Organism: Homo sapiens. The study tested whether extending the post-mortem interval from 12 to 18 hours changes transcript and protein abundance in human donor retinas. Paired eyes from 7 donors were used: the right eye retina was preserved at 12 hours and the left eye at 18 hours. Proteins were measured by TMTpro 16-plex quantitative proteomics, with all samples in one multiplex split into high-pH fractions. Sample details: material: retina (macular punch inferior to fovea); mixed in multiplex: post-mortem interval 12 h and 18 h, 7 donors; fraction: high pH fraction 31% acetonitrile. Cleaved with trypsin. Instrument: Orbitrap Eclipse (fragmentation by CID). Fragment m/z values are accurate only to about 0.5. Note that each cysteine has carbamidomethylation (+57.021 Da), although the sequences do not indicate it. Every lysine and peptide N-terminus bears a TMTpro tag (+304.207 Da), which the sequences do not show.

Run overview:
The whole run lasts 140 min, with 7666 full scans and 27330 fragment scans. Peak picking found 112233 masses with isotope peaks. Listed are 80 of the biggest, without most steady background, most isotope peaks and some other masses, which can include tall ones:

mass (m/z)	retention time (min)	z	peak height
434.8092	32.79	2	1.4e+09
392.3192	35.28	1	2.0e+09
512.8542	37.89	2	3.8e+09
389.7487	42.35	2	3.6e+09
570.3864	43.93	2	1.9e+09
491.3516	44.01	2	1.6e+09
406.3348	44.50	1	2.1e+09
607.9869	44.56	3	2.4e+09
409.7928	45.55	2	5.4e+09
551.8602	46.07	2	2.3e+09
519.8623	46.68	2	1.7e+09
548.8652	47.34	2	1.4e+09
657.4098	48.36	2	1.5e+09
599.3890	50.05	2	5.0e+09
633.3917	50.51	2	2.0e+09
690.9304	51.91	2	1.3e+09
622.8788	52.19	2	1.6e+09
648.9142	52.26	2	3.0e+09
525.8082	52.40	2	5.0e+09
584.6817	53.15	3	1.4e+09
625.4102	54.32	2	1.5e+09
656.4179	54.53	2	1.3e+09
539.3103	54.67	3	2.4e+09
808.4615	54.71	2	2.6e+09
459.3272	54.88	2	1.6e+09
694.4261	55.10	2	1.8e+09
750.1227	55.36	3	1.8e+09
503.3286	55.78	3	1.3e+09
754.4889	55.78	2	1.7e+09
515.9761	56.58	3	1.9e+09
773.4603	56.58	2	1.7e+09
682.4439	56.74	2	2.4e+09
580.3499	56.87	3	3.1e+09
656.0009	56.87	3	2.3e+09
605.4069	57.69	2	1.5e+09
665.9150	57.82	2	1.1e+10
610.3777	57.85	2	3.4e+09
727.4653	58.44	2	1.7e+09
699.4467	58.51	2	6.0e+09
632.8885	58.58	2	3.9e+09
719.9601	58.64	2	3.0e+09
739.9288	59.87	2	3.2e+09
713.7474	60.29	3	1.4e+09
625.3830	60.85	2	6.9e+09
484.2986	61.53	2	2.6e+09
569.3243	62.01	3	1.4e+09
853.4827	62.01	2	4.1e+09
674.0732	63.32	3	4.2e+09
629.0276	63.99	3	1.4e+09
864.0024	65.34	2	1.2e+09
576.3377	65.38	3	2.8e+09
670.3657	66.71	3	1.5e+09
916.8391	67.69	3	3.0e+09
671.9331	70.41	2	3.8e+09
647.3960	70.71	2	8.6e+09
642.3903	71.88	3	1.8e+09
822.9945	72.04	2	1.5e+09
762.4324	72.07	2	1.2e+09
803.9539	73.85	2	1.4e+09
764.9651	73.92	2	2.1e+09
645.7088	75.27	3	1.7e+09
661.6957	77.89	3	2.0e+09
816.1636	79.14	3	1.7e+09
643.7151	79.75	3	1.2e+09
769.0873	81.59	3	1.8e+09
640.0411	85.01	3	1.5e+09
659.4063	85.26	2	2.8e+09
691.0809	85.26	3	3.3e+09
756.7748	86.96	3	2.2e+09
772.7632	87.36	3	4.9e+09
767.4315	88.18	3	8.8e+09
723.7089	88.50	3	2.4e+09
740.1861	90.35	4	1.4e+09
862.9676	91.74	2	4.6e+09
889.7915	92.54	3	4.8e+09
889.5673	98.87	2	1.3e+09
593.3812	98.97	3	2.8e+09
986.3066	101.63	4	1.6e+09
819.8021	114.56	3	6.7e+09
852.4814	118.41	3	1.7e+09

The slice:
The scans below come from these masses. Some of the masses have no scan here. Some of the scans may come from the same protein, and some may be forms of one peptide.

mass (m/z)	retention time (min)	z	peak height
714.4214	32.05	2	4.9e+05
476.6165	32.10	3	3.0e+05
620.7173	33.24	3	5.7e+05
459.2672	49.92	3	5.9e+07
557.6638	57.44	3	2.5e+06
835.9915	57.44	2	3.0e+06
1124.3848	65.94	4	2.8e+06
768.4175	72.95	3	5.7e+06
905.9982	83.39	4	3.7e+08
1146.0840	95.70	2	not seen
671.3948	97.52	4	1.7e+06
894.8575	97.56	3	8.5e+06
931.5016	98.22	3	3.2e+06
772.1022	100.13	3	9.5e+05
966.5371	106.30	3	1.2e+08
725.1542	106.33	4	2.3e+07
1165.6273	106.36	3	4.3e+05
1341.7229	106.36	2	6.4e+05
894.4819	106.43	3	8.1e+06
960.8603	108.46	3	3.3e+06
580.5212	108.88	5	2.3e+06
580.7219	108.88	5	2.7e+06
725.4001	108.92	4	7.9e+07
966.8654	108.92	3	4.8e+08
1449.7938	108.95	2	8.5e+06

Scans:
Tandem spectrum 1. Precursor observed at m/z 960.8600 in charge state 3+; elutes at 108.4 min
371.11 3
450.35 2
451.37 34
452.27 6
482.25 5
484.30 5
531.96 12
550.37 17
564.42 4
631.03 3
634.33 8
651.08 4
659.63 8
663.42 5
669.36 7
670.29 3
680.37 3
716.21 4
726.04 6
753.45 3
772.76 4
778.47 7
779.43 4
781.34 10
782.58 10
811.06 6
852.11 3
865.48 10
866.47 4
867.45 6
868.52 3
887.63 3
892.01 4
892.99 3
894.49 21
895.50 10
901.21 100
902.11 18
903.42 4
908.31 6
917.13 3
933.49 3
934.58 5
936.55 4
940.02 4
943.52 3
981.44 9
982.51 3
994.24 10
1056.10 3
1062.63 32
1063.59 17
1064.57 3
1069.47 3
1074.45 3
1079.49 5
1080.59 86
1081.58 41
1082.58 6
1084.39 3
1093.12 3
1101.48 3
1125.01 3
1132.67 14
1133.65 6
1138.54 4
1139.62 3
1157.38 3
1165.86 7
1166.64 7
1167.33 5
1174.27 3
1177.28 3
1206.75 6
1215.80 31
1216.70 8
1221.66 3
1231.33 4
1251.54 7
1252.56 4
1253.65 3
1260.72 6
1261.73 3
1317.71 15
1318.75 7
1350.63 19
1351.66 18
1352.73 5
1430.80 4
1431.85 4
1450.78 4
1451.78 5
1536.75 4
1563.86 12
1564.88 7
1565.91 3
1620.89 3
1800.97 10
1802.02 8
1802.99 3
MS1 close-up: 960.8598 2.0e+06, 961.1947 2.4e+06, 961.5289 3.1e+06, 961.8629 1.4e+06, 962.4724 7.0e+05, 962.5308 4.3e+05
Match: DDVFLSVPCILGQN(-17.03)GISDLVK
Confidence: 0.65
Next best: other [0.35]
Fragment assignments: 451.37 (y1), 452.27 (y1 M+1), 550.37 (y2), 634.33 (b3), 659.63 (y10 2+), 663.42 (y3), 726.04 (b10 2+), 778.47 (y4), 779.43 (y4 M+1), 781.34 (b4), 782.58 (b11 2+), 811.06 (b12 2+), 865.48 (y5), 866.47 (y5 M+1), 894.49 (b5), 895.50 (b5 M+1), 901.21 (y14 2+), 981.44 (b6), 982.51 (b6 M+1), 994.24 (y16 2+), 1062.63 (b7-H2O), 1063.59 (b7-H2O M+1), 1080.59 (b7), 1081.58 (b7 M+1), 1132.67 (y8), 1133.65 (y8 M+1), 1215.80 (b20 2+), 1231.33 (y20 2+), 1260.72 (y9), 1261.73 (y9 M+1), 1317.71 (y10), 1318.75 (y10 M+1), 1430.80 (y11), 1431.85 (y11 M+1), 1450.78 (b10), 1563.86 (b11), 1564.88 (b11 M+1), 1620.89 (b12), 1800.97 (y14), 1802.02 (y14 M+1)

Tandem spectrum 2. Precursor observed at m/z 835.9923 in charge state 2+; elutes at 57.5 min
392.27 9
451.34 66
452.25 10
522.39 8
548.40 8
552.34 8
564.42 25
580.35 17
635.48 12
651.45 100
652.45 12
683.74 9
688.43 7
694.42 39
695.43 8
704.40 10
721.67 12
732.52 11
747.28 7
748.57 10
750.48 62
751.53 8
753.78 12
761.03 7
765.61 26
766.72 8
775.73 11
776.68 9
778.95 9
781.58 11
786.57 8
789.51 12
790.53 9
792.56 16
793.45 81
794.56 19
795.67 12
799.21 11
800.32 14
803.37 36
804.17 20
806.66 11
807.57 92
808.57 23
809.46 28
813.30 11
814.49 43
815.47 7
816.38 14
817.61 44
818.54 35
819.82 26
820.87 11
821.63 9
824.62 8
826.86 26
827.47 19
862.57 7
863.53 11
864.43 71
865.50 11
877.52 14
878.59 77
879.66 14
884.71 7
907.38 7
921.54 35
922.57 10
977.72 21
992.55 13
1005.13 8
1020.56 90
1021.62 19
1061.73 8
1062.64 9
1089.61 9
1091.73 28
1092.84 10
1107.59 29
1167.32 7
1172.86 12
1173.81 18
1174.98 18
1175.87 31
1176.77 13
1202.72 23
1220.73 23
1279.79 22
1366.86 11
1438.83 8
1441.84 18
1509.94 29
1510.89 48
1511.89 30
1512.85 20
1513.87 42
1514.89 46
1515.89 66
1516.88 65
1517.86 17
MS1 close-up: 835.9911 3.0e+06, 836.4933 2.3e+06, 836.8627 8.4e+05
Match: SGMNVAGVSLK
Confidence: 0.99
Fragment assignments: 392.27 (b1), 451.34 (y1), 452.25 (y1 M+1), 552.34 (a3), 564.42 (y2), 580.35 (b3), 651.45 (y3), 652.45 (y3 M+1), 694.42 (b4), 695.43 (b4 M+1), 732.52 (y4-H2O), 750.48 (y4), 751.53 (y4 M+1), 789.51 (y5-H2O), 793.45 (b5), 794.56 (b5 M+1), 807.57 (y5), 808.57 (y5 M+1), 826.86 (prec-H2O 2+), 864.43 (b6), 865.50 (b6 M+1), 878.59 (y6), 879.66 (y6 M+1), 921.54 (b7), 922.57 (b7 M+1), 977.72 (y7), 1020.56 (b8), 1021.62 (b8 M+1), 1089.61 (b9-H2O), 1091.73 (y8), 1092.84 (y8 M+1), 1107.59 (b9), 1202.72 (b10-H2O), 1220.73 (b10), 1279.79 (y10)

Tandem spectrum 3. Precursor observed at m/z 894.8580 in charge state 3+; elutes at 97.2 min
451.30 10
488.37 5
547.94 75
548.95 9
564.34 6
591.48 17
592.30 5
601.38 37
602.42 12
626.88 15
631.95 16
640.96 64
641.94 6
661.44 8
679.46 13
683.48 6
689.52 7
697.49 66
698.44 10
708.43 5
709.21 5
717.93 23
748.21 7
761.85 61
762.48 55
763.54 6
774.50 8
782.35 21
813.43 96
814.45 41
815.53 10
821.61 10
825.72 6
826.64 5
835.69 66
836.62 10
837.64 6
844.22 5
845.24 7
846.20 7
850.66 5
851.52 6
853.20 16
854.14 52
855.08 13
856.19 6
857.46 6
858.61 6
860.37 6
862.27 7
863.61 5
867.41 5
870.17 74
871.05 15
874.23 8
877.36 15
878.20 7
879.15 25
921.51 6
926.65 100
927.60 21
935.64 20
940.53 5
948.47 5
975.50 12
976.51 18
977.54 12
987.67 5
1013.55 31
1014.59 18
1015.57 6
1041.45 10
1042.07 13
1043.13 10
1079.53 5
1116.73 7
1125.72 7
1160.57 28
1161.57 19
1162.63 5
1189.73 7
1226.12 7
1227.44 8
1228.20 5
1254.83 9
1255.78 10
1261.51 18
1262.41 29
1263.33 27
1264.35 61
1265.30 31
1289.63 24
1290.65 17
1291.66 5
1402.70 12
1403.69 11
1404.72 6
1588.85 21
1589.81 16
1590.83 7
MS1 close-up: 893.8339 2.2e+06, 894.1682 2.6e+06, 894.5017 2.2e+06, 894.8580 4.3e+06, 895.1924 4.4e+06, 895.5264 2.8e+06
Match: EKLDSVIEFSIPDSLLIR
Confidence: 0.99
Fragment assignments: 547.94 (b4 2+), 591.48 (b5 2+), 601.38 (y5), 602.42 (y5 M+1), 640.96 (b6 2+), 697.49 (b7 2+), 761.85 (b8 2+), 813.43 (y7), 814.45 (y7 M+1), 835.69 (b9 2+), 870.17 (b10-H2O 2+), 879.15 (b10 2+), 926.65 (y8 or b11-H2O 2+), 935.64 (b11 2+), 975.50 (b12-NH3 2+ or b12-H2O 2+), 1013.55 (y9), 1014.59 (y9 M+1), 1042.07 (b13 2+), 1160.57 (y10), 1161.57 (y10 M+1), 1254.83 (b17 2+), 1289.63 (y11), 1290.65 (y11 M+1), 1402.70 (y12), 1403.69 (y12 M+1), 1588.85 (y14), 1589.81 (y14 M+1)

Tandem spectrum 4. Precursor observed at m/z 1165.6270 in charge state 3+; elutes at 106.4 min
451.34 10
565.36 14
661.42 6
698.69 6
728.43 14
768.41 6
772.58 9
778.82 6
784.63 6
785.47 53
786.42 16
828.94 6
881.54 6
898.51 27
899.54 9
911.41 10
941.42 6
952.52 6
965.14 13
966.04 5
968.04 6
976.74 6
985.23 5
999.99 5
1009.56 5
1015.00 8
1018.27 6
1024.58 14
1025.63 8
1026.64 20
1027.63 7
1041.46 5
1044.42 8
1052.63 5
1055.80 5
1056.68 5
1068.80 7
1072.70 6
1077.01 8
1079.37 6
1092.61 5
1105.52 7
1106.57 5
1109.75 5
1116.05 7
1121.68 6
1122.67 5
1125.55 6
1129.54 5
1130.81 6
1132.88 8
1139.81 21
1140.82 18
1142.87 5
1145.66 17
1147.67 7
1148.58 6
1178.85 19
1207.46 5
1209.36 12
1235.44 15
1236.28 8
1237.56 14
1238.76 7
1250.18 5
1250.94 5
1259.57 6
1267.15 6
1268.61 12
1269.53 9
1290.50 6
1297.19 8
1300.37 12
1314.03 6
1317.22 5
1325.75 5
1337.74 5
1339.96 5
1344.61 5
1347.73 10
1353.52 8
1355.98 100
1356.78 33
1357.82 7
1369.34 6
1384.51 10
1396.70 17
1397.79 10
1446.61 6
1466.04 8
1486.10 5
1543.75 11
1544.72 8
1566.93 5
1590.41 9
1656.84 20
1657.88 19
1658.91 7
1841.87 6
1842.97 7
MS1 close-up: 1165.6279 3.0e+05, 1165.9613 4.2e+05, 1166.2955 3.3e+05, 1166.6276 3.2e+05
Match: NEISYIEDGAFLGQSSLQVLQLGYNK
Confidence: 0.99
Fragment assignments: 451.34 (y1), 565.36 (y2), 661.42 (b3), 728.43 (y3), 768.41 (y4-NH3), 772.58 (b11 2+), 785.47 (y4), 786.42 (y4 M+1), 881.54 (y5-NH3), 898.51 (y5), 899.54 (y5 M+1), 911.41 (b5), 965.14 (b15 2+), 976.74 (y15 2+), 1009.56 (y6-NH3), 1024.58 (b6), 1025.63 (b6 M+1), 1026.64 (y6), 1027.63 (y6 M+1), 1121.68 (y7-H2O), 1139.81 (y7), 1140.82 (y7 M+1), 1178.85 (b19 2+), 1235.44 (b20 2+), 1268.61 (b8), 1269.53 (b8 M+1), 1325.75 (b9), 1355.98 (b22 2+), 1384.51 (b23 2+), 1396.70 (b10), 1397.79 (b10 M+1), 1543.75 (b11), 1544.72 (b11 M+1), 1566.93 (y11), 1656.84 (b12), 1657.88 (b12 M+1), 1841.87 (b14), 1842.97 (b14 M+1)

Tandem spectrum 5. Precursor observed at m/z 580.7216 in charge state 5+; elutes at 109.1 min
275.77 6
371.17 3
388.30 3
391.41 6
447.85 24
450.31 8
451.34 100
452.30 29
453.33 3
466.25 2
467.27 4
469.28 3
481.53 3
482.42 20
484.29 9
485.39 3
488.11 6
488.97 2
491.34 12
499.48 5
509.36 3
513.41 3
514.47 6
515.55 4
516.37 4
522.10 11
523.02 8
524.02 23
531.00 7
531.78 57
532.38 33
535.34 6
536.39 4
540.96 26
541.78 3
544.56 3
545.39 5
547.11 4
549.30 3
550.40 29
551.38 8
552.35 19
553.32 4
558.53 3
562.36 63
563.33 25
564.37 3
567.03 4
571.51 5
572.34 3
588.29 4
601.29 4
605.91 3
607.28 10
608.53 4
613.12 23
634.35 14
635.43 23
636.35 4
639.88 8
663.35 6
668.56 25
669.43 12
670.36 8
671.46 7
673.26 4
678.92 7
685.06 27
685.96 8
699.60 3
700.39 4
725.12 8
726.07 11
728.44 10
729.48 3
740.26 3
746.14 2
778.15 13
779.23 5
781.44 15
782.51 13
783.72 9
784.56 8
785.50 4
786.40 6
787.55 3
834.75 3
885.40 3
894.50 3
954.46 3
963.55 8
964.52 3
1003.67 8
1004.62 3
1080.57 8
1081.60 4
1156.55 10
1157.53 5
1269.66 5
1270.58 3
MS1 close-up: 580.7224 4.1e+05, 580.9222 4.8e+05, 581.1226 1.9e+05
Match: DDVFLSVPCILGQN(+0.98)GISDLVK selected as M+1
Confidence: 0.85
Next best: other [0.15]
Fragment assignments: 447.85 (b5 2+), 451.34 (y1), 452.30 (y1 M+1), 491.34 (b6 2+), 532.38 (y2-H2O), 535.34 (b2), 540.96 (b7 2+), 550.40 (y2), 551.38 (y2 M+1), 634.35 (b3), 639.88 (y9 2+), 668.56 (y10 2+), 725.12 (y11 2+), 726.07 (b10 2+), 781.44 (b4 or y12 2+), 894.50 (b5), 963.55 (b6-H2O), 964.52 (b6-H2O M+1), 1080.57 (b7), 1081.60 (b7 M+1)

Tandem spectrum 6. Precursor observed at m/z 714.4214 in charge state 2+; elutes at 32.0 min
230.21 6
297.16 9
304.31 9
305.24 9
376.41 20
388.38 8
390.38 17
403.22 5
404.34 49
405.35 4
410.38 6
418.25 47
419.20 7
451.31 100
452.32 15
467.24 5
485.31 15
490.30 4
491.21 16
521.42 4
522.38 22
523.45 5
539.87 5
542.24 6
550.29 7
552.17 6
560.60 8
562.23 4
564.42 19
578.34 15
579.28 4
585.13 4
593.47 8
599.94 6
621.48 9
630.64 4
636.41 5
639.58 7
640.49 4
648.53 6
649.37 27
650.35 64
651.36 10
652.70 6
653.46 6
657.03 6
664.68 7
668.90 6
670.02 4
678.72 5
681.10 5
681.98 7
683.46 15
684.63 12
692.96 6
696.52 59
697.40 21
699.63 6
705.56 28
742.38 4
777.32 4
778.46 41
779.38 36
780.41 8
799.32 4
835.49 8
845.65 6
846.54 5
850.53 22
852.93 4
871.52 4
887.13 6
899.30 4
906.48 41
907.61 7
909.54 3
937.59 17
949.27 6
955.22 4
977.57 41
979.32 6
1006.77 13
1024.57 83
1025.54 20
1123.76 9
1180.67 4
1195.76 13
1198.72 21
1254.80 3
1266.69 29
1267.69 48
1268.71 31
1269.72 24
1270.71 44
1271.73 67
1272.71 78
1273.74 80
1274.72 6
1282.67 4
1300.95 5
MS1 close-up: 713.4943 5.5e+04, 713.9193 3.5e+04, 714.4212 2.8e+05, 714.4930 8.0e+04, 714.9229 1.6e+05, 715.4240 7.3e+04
Match: VSSAEGAAK
Confidence: 0.99
Fragment assignments: 376.41 (a1), 390.38 (y5 2+), 404.34 (b1), 405.35 (b1 M+1), 451.31 (y1), 452.32 (y1 M+1), 491.21 (b2), 522.38 (y2), 523.45 (y2 M+1), 550.29 (a3), 578.34 (b3), 579.28 (b3 M+1), 593.47 (y3), 649.37 (b4), 650.35 (y4), 651.36 (y4 M+1), 705.56 (prec-H2O 2+), 778.46 (b5), 835.49 (b6), 850.53 (y6), 906.48 (b7), 907.61 (b7 M+1), 937.59 (y7), 977.57 (b8), 1024.57 (y8), 1025.54 (y8 M+1)

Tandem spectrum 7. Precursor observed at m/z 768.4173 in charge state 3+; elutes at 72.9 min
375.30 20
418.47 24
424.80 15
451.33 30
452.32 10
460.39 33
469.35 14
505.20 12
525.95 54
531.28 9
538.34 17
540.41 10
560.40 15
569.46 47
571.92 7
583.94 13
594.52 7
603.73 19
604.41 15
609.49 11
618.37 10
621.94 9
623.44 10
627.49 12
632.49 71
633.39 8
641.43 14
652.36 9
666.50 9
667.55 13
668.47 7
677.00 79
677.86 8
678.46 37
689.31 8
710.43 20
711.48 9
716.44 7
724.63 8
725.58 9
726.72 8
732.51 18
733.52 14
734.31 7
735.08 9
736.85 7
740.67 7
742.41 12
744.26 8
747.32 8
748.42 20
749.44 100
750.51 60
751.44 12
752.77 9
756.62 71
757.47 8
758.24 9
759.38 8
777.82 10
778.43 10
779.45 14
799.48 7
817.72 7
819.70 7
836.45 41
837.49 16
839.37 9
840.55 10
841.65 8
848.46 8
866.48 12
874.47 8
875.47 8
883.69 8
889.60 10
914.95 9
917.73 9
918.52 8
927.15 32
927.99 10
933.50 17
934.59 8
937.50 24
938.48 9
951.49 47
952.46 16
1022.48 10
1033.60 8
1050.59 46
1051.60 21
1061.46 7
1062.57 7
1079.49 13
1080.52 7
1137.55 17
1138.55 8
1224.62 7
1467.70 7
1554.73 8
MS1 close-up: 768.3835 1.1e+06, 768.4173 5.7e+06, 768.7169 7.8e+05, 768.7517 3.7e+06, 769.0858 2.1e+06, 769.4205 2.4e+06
Match: DVFLSAISSGADSPNSK
Confidence: 0.99
Fragment assignments: 375.30 (y4 2+), 451.33 (y1), 452.32 (y1 M+1), 525.95 (b7 2+), 538.34 (y2), 540.41 (y8 2+), 560.40 (b8-H2O 2+), 569.46 (b8 2+), 583.94 (y9 2+), 627.49 (y10 2+), 632.49 (b10-H2O 2+), 641.43 (b10 2+), 652.36 (y3), 666.50 (b3), 677.00 (b11 2+), 725.58 (b12-H2O 2+), 749.44 (y4), 750.51 (y4 M+1), 777.82 (b13 2+), 779.45 (b4), 819.70 (y14 2+), 836.45 (y5), 837.49 (y5 M+1), 848.46 (b5-H2O), 866.48 (b5), 874.47 (b15-H2O 2+), 927.15 (b16 2+), 933.50 (y6-H2O or y16-H2O 2+), 937.50 (b6), 938.48 (b6 M+1), 951.49 (y6), 952.46 (y6 M+1), 1022.48 (y7), 1033.60 (b7-NH3), 1050.59 (b7), 1051.60 (b7 M+1), 1061.46 (y8-H2O), 1079.49 (y8), 1080.52 (y8 M+1), 1137.55 (b8), 1138.55 (b8 M+1), 1224.62 (b9), 1467.70 (b12), 1554.73 (b13)

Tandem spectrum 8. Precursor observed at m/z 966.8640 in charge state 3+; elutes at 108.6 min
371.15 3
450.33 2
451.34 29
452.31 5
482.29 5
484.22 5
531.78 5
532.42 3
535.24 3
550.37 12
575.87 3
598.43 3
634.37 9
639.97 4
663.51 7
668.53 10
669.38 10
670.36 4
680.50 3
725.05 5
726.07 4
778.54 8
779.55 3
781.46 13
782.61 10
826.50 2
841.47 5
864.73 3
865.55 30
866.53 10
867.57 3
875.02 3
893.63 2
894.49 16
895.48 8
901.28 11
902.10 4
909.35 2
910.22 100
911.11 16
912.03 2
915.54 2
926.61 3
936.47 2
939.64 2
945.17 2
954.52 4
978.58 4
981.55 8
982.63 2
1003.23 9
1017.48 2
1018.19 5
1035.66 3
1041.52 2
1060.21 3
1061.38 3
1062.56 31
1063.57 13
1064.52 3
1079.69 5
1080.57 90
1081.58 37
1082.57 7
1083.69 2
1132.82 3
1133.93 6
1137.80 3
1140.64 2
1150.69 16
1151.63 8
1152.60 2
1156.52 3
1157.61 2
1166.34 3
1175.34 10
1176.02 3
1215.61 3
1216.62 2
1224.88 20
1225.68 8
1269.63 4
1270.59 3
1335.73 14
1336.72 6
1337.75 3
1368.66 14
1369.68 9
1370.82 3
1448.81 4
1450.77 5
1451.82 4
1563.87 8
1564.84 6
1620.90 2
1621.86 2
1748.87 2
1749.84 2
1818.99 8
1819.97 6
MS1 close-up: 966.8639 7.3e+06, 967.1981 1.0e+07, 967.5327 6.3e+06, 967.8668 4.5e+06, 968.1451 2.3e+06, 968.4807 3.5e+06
Match: DDVFLSVPCILGQN(+0.98)GISDLVK
Confidence: 0.99
Fragment assignments: 451.34 (y1), 452.31 (y1 M+1), 532.42 (y2-H2O), 535.24 (b2), 550.37 (y2), 575.87 (y8 2+), 634.37 (b3), 663.51 (y3), 668.53 (y10 2+), 669.38 (b9 2+), 725.05 (y11 2+), 778.54 (y4), 779.55 (y4 M+1), 781.46 (b4 or y12 2+), 865.55 (y5), 866.53 (y5 M+1), 875.02 (b13 2+), 894.49 (b5), 895.48 (b5 M+1), 910.22 (y14 2+), 978.58 (y6), 981.55 (b6), 982.63 (b6 M+1), 1003.23 (y16 2+), 1035.66 (y7), 1062.56 (b7-H2O), 1063.57 (b7-H2O M+1), 1080.57 (b7), 1081.58 (b7 M+1), 1150.69 (y8), 1151.63 (y8 M+1), 1175.34 (b19 2+), 1224.88 (b20 2+), 1335.73 (y10), 1336.72 (y10 M+1), 1448.81 (y11), 1450.77 (b10), 1451.82 (b10 M+1), 1563.87 (b11), 1564.84 (b11 M+1), 1620.90 (b12), 1621.86 (b12 M+1), 1748.87 (b13), 1749.84 (b13 M+1), 1818.99 (y14), 1819.97 (y14 M+1)

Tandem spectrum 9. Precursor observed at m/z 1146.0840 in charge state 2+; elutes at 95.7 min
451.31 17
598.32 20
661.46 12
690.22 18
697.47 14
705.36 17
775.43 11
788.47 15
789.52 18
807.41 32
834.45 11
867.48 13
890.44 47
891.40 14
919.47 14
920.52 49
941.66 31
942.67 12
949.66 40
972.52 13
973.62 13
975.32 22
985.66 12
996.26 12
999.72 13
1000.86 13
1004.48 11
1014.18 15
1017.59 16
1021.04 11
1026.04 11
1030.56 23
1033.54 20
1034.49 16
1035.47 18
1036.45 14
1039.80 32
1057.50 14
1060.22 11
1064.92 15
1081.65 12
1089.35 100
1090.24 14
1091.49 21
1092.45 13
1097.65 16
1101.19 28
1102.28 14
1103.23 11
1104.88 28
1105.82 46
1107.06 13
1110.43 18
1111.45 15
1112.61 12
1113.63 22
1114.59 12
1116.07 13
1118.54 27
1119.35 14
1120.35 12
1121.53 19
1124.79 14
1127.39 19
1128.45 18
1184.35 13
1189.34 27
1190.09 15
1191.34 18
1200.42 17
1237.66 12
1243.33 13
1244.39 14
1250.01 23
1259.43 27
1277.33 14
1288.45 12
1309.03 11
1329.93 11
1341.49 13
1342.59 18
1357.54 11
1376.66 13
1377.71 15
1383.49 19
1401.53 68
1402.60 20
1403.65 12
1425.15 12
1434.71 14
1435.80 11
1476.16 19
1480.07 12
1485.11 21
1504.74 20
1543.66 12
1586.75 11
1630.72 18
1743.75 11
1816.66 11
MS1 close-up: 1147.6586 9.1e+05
Match: GLSVNDFYSGLESSGWLR
Confidence: 0.90
Fragment assignments: 661.46 (b4), 705.36 (y6), 775.43 (b5), 834.45 (y7), 890.44 (b6), 891.40 (b6 M+1), 1004.48 (y9), 1091.49 (y10), 1092.45 (y10 M+1), 1200.42 (b8), 1401.53 (y12), 1402.60 (y12 M+1), 1586.75 (b12), 1630.72 (y14), 1743.75 (b14-NH3), 1816.66 (y16)

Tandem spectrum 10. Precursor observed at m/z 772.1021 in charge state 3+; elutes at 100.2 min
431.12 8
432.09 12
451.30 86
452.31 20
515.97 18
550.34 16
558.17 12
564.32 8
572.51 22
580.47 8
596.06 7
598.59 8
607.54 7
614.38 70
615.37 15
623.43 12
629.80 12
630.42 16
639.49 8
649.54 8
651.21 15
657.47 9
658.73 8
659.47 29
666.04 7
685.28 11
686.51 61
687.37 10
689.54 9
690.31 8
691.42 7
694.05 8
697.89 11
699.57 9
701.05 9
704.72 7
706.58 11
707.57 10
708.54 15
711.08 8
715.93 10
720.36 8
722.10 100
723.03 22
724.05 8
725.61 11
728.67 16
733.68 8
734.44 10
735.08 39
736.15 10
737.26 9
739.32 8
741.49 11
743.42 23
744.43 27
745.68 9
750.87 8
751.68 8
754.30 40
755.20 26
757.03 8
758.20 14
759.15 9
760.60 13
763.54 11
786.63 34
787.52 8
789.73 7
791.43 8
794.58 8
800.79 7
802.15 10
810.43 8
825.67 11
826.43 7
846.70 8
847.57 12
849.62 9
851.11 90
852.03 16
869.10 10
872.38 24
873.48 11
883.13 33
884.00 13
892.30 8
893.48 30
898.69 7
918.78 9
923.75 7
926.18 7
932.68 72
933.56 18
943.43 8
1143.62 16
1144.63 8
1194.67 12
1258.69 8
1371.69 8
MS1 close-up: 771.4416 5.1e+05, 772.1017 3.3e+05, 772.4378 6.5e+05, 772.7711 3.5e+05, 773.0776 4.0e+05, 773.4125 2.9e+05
Match: LQGWQLIDLAEEYK
Confidence: 0.99
Fragment assignments: 451.30 (y1), 452.31 (y1 M+1), 572.51 (b7 2+), 614.38 (y2), 615.37 (y2 M+1), 629.80 (b8 2+), 686.51 (b9 2+), 699.57 (y9 2+), 722.10 (b10 2+), 743.42 (y3), 763.54 (y10 2+), 786.63 (b11 2+), 851.11 (b12 2+), 872.38 (y4), 873.48 (y4 M+1), 932.68 (b13 2+), 943.43 (y5), 1143.62 (b7), 1144.63 (b7 M+1), 1258.69 (b8), 1371.69 (b9)

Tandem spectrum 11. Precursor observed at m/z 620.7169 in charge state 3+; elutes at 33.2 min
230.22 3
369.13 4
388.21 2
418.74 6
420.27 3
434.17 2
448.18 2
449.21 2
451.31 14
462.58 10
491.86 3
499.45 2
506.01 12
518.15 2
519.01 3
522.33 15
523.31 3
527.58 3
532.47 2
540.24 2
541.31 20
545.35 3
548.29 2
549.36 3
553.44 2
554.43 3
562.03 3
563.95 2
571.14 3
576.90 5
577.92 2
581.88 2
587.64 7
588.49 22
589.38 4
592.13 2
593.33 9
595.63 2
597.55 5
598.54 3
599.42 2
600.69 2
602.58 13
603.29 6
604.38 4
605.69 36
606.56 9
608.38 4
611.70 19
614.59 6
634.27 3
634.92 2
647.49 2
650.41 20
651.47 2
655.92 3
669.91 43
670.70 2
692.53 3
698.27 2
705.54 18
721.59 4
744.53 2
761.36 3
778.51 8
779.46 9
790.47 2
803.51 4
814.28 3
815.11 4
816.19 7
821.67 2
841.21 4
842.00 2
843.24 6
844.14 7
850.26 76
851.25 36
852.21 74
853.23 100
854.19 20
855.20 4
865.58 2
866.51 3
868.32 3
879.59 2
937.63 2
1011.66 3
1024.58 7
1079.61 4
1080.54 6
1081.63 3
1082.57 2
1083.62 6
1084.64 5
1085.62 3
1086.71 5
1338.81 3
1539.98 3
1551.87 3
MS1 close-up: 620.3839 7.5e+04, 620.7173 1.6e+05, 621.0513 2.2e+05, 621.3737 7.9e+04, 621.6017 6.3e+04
Against scan 6, this peptide measures about 432.30 Da heavier. Shared peaks include scan 6's y1, y2, y3, y4, y7 and y8. Shifted by that mass: that scan's b7 to 1338.81 (b8 here).
Match: KVSSAEGAAK
Confidence: 0.99
Fragment assignments: 418.74 (b2 2+), 451.31 (y1), 462.58 (b3 2+), 506.01 (b4 2+), 522.33 (y2), 523.31 (y2 M+1), 541.31 (b5 2+), 593.33 (y3), 605.69 (b6 2+), 650.41 (y4), 651.47 (y4 M+1), 669.91 (b8 2+), 705.54 (b9 2+), 779.46 (y5), 937.63 (y7), 1024.58 (y8), 1338.81 (b8)

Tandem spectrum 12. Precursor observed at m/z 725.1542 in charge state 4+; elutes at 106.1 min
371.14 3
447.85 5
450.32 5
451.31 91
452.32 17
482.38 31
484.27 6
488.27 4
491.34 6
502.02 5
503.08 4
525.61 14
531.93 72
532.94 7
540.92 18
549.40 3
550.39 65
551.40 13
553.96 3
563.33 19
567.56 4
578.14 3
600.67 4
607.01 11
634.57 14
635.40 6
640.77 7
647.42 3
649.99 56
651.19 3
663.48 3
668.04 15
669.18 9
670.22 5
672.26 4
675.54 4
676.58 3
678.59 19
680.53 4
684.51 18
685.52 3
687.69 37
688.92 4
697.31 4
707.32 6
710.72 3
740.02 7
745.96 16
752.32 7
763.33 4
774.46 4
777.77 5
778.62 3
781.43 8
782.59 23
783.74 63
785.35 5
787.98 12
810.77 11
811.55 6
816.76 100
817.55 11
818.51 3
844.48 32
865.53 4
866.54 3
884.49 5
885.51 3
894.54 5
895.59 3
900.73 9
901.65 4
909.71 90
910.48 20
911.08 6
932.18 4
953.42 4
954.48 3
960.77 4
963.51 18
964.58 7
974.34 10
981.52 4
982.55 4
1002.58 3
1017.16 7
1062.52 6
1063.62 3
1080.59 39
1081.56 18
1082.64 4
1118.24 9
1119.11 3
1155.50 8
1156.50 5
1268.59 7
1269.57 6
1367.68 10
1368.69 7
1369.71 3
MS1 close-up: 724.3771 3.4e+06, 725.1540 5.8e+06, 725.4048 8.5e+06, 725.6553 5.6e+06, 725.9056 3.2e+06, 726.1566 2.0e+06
Compared with scan 8, the neutral mass is about 0.98 Da lighter. Shared peaks include that scan's b5, b6, b7, y1, y2, y3, y5 and y10 2+.
Match: DDVFLSVPCILGQNGISDLVK
Confidence: 0.99
Fragment assignments: 451.31 (y1), 452.32 (y1 M+1), 540.92 (b7 2+), 550.39 (y2), 551.40 (y2 M+1), 634.57 (b3), 635.40 (b3 M+1), 663.48 (y3), 668.04 (y10 2+), 781.43 (b4), 782.59 (b11 2+), 810.77 (b12 2+), 865.53 (y5), 866.54 (y5 M+1), 894.54 (b5), 895.59 (b5 M+1), 900.73 (y14-H2O 2+), 909.71 (y14 2+), 963.51 (b6-H2O), 964.58 (b6-H2O M+1), 981.52 (b6), 1002.58 (y16 2+), 1080.59 (b7), 1081.56 (b7 M+1), 1118.24 (b18 2+)

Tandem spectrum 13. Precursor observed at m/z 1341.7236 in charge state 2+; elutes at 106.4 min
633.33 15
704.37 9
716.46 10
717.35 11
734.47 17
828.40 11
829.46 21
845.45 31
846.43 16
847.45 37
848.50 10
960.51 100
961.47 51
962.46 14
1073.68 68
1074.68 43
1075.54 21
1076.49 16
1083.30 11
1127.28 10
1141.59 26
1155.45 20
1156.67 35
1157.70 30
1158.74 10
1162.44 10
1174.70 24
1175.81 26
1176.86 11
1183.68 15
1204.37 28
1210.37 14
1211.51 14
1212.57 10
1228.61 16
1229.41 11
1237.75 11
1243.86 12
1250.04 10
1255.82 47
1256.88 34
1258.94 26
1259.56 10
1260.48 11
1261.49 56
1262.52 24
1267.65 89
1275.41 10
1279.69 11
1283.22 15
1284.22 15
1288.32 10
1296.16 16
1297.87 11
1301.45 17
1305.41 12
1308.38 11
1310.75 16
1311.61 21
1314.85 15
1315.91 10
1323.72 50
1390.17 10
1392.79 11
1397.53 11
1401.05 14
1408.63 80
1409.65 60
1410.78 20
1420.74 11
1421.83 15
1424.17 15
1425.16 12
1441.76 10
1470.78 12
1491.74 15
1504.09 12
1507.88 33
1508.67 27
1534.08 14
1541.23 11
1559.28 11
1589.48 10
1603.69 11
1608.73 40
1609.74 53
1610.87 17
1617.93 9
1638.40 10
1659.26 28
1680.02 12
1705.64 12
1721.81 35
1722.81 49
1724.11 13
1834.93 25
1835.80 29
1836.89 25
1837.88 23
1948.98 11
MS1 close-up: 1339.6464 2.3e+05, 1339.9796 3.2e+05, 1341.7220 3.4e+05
Match: QTVTLLLTVFGEDDQSQ(+0.98)DVLR
Confidence: 0.35
Next best: QTVTLLLTVFGEDDQSQDVLR selected as M+1 [0.25]; QTVTLLLTVFGEDDQ(+0.98)SQDVLR [0.25]
The extra dalton could be deamidation or an isotope peak.
Fragment assignments (top candidate): 633.33 (b3), 716.46 (b4-H2O), 717.35 (b4-NH3), 734.47 (b4), 828.40 (y7-H2O), 829.46 (b5-H2O), 846.43 (y7), 847.45 (b5), 848.50 (b5 M+1), 960.51 (b6), 961.47 (y8), 962.46 (y8 M+1), 1073.68 (b7), 1074.68 (b7 M+1), 1076.49 (y9), 1156.67 (b8-H2O), 1174.70 (b8), 1255.82 (b9-H2O), 1256.88 (b9-H2O M+1), 1262.52 (y11), 1409.65 (y12), 1410.78 (y12 M+1), 1508.67 (y13), 1609.74 (y14), 1610.87 (y14 M+1), 1721.81 (b13), 1722.81 (y15), 1948.98 (y17)

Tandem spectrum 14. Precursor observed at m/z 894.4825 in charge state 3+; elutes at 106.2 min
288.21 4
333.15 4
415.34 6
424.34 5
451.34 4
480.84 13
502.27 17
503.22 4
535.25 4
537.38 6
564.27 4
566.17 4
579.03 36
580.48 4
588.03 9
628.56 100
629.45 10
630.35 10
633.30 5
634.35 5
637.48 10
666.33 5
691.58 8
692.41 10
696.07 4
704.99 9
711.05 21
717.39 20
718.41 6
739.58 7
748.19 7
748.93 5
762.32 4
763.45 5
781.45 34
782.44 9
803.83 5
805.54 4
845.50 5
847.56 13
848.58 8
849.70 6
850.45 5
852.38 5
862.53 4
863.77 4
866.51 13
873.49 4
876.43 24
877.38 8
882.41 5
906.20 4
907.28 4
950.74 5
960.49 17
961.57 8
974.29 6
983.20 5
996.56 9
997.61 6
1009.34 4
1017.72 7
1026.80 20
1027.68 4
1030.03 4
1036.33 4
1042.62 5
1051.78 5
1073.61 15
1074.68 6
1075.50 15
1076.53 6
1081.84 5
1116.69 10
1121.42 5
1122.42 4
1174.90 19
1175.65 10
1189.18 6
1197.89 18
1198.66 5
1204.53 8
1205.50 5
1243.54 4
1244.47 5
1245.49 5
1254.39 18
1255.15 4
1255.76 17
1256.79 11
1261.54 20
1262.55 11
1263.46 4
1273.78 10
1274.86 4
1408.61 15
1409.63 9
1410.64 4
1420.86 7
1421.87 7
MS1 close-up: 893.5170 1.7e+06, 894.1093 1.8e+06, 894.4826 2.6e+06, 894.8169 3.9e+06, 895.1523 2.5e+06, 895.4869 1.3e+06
Match: QTVTLLLTVFGEDDQSQDVLR
Confidence: 0.99
Fragment assignments: 288.21 (y2), 480.84 (y8 2+ or b6 2+), 502.27 (y4), 503.22 (y4 M+1), 579.03 (b8-H2O 2+), 588.03 (b8 2+), 628.56 (b9-H2O 2+), 630.35 (y5), 633.30 (b3), 637.48 (b9 2+), 704.99 (y12 2+), 711.05 (b10 2+), 717.39 (y6), 718.41 (y6 M+1), 845.50 (y7), 847.56 (b5), 848.58 (b5 M+1), 960.49 (y8), 961.57 (y8 M+1), 1026.80 (b16 2+), 1073.61 (b7), 1075.50 (y9), 1076.53 (y9 M+1), 1197.89 (b19 2+), 1204.53 (y10), 1205.50 (y10 M+1), 1243.54 (y11-H2O), 1254.39 (b20 2+), 1255.76 (b9-H2O), 1261.54 (y11), 1262.55 (y11 M+1), 1273.78 (b9), 1274.86 (b9 M+1), 1408.61 (y12), 1409.63 (y12 M+1), 1420.86 (b10), 1421.87 (b10 M+1)

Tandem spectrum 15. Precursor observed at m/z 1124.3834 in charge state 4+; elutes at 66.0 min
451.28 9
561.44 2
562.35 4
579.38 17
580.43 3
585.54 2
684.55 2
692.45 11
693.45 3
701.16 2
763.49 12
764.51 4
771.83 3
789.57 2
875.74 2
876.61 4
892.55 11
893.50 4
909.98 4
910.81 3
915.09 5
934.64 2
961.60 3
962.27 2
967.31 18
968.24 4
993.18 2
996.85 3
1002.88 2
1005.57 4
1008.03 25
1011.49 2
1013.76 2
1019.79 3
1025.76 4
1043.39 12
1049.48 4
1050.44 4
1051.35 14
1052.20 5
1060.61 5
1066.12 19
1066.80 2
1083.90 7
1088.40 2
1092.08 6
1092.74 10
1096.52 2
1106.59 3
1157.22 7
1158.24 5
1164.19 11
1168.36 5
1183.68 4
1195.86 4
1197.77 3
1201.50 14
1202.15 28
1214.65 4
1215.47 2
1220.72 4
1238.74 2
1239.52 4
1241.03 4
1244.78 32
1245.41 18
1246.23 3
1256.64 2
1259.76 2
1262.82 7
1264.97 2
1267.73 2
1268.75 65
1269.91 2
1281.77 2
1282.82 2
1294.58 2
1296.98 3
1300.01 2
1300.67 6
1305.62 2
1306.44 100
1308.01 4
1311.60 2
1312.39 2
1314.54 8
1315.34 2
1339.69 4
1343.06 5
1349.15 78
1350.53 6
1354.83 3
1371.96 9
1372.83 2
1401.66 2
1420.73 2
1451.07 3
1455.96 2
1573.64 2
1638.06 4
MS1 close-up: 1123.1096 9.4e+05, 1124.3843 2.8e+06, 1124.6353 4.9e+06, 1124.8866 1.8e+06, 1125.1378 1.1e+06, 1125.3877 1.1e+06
Match: KKPTPIQLNPAPDGSAVN(+0.98)GTSSAETNLEALQK
Confidence: 0.90
Fragment assignments: 451.28 (y1), 562.35 (y2-NH3), 579.38 (y2), 580.43 (y2 M+1), 692.45 (y3), 693.45 (y3 M+1), 763.49 (y4), 764.51 (y4 M+1), 892.55 (y5), 893.50 (y5 M+1), 967.31 (b9 2+), 1005.57 (y6), 1051.35 (b11 2+), 1157.22 (b13 2+), 1164.19 (b26 3+), 1197.77 (y21 2+), 1220.72 (y8), 1244.78 (b28 3+), 1268.75 (b29 3+), 1306.44 (b30 3+), 1314.54 (b17 2+), 1349.15 (b31 3+), 1371.96 (b18 2+), 1638.06 (b24 2+)

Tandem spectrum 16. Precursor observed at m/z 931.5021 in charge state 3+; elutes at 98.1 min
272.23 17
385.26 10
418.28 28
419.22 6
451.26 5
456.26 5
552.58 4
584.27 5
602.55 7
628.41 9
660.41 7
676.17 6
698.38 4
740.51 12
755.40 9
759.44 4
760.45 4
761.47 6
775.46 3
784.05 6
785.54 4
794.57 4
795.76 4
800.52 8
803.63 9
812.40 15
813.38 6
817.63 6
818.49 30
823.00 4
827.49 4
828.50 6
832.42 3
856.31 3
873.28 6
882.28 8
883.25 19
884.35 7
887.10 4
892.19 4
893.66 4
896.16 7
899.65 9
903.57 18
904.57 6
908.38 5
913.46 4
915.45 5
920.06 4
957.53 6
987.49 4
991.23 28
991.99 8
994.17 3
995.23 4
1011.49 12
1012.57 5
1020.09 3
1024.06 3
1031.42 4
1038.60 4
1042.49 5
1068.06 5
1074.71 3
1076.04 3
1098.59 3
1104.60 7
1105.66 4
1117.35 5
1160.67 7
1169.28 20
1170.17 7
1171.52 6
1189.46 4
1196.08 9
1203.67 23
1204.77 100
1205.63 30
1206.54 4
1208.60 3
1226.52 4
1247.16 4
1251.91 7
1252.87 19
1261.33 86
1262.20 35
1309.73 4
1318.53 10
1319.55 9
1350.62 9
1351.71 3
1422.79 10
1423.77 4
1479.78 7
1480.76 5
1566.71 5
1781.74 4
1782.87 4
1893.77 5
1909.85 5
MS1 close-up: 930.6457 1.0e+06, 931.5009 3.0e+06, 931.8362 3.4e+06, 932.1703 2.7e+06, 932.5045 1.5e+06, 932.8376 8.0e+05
Match: IPISIEFVFESGSAQAGGNQALPR
Confidence: 0.99
Fragment assignments: 272.23 (y2), 385.26 (y3), 418.28 (b1), 419.22 (b1 M+1), 456.26 (y4), 584.27 (y5), 628.41 (b3), 698.38 (y6), 740.51 (b10 2+), 755.40 (y7), 800.52 (a5), 803.63 (b12-H2O 2+), 812.40 (y8), 813.38 (y8 M+1), 828.50 (b5), 957.53 (b6), 991.23 (b16 2+), 1011.49 (y10), 1012.57 (y10 M+1), 1104.60 (b7), 1105.66 (b7 M+1), 1169.28 (b20 2+), 1196.08 (b21-H2O 2+ or b21-NH3 2+), 1203.67 (b8), 1204.77 (b21 2+), 1208.60 (y13-H2O), 1226.52 (y13), 1261.33 (b22 2+), 1309.73 (b23 2+), 1350.62 (b9), 1351.71 (b9 M+1), 1479.78 (b10), 1480.76 (b10 M+1)

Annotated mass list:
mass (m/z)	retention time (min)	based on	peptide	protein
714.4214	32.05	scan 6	VSSAEGAAK	HMGN1
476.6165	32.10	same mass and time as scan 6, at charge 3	VSSAEGAAK	HMGN1
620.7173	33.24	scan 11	KVSSAEGAAK	HMGN1
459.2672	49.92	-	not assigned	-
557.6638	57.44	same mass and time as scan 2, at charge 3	SGMNVAGVSLK	LDHA
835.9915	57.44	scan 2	SGMNVAGVSLK	LDHA
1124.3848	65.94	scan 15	KKPTPIQLNPAPDGSAVN(+0.98)GTSSAETNLEALQK	MAP2K1
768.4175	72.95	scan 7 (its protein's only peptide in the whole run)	DVFLSAISSGADSPNSK	TDRD7 (rests on one peptide)
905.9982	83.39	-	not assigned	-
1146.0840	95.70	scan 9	GLSVNDFYSGLESSGWLR	MTMR6
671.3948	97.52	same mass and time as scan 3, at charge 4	EKLDSVIEFSIPDSLLIR	AK2
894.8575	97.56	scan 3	EKLDSVIEFSIPDSLLIR	AK2
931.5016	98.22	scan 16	IPISIEFVFESGSAQAGGNQALPR	MOGS
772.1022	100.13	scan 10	LQGWQLIDLAEEYK	MTMR6
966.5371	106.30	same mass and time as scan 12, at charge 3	DDVFLSVPCILGQNGISDLVK	LDHA
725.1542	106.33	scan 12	DDVFLSVPCILGQNGISDLVK	LDHA
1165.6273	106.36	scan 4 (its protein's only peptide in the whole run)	NEISYIEDGAFLGQSSLQVLQLGYNK	ELFN2 (rests on one peptide)
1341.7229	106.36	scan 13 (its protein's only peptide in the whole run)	QTVTLLLTVFGEDDQSQ(+0.98)DVLR (uncertain)	RNF170 (rests on one peptide)
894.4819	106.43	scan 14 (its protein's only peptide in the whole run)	QTVTLLLTVFGEDDQSQDVLR	RNF170 (rests on one peptide)
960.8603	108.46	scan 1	DDVFLSVPCILGQN(-17.03)GISDLVK (uncertain)	LDHA, if the peptide is right
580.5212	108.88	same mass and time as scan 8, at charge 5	DDVFLSVPCILGQN(+0.98)GISDLVK	LDHA
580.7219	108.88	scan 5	DDVFLSVPCILGQN(+0.98)GISDLVK selected as M+1	LDHA
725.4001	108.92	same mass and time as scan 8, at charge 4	DDVFLSVPCILGQN(+0.98)GISDLVK	LDHA
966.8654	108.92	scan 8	DDVFLSVPCILGQN(+0.98)GISDLVK	LDHA
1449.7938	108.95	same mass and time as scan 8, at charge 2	DDVFLSVPCILGQN(+0.98)GISDLVK	LDHA

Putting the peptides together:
- Scans 2, 5, 8 and 12: 2 peptides of L-lactate dehydrogenase A chain (LDHA, P00338). These scans cover residues 202-212 and 285-305 of its 332 residues. Scan 1 may belong here too.
- Scans 6 and 11: 2 peptides of Non-histone chromosomal protein HMG-14 (HMGN1, P05114). These scans cover residues 5-14 of its 100 residues.
- Scans 9 and 10: 2 peptides of Phosphatidylinositol-3,5-bisphosphate 3-phosphatase MTMR6 (MTMR6, Q9Y217). These scans cover residues 122-135 and 292-309 of its 621 residues.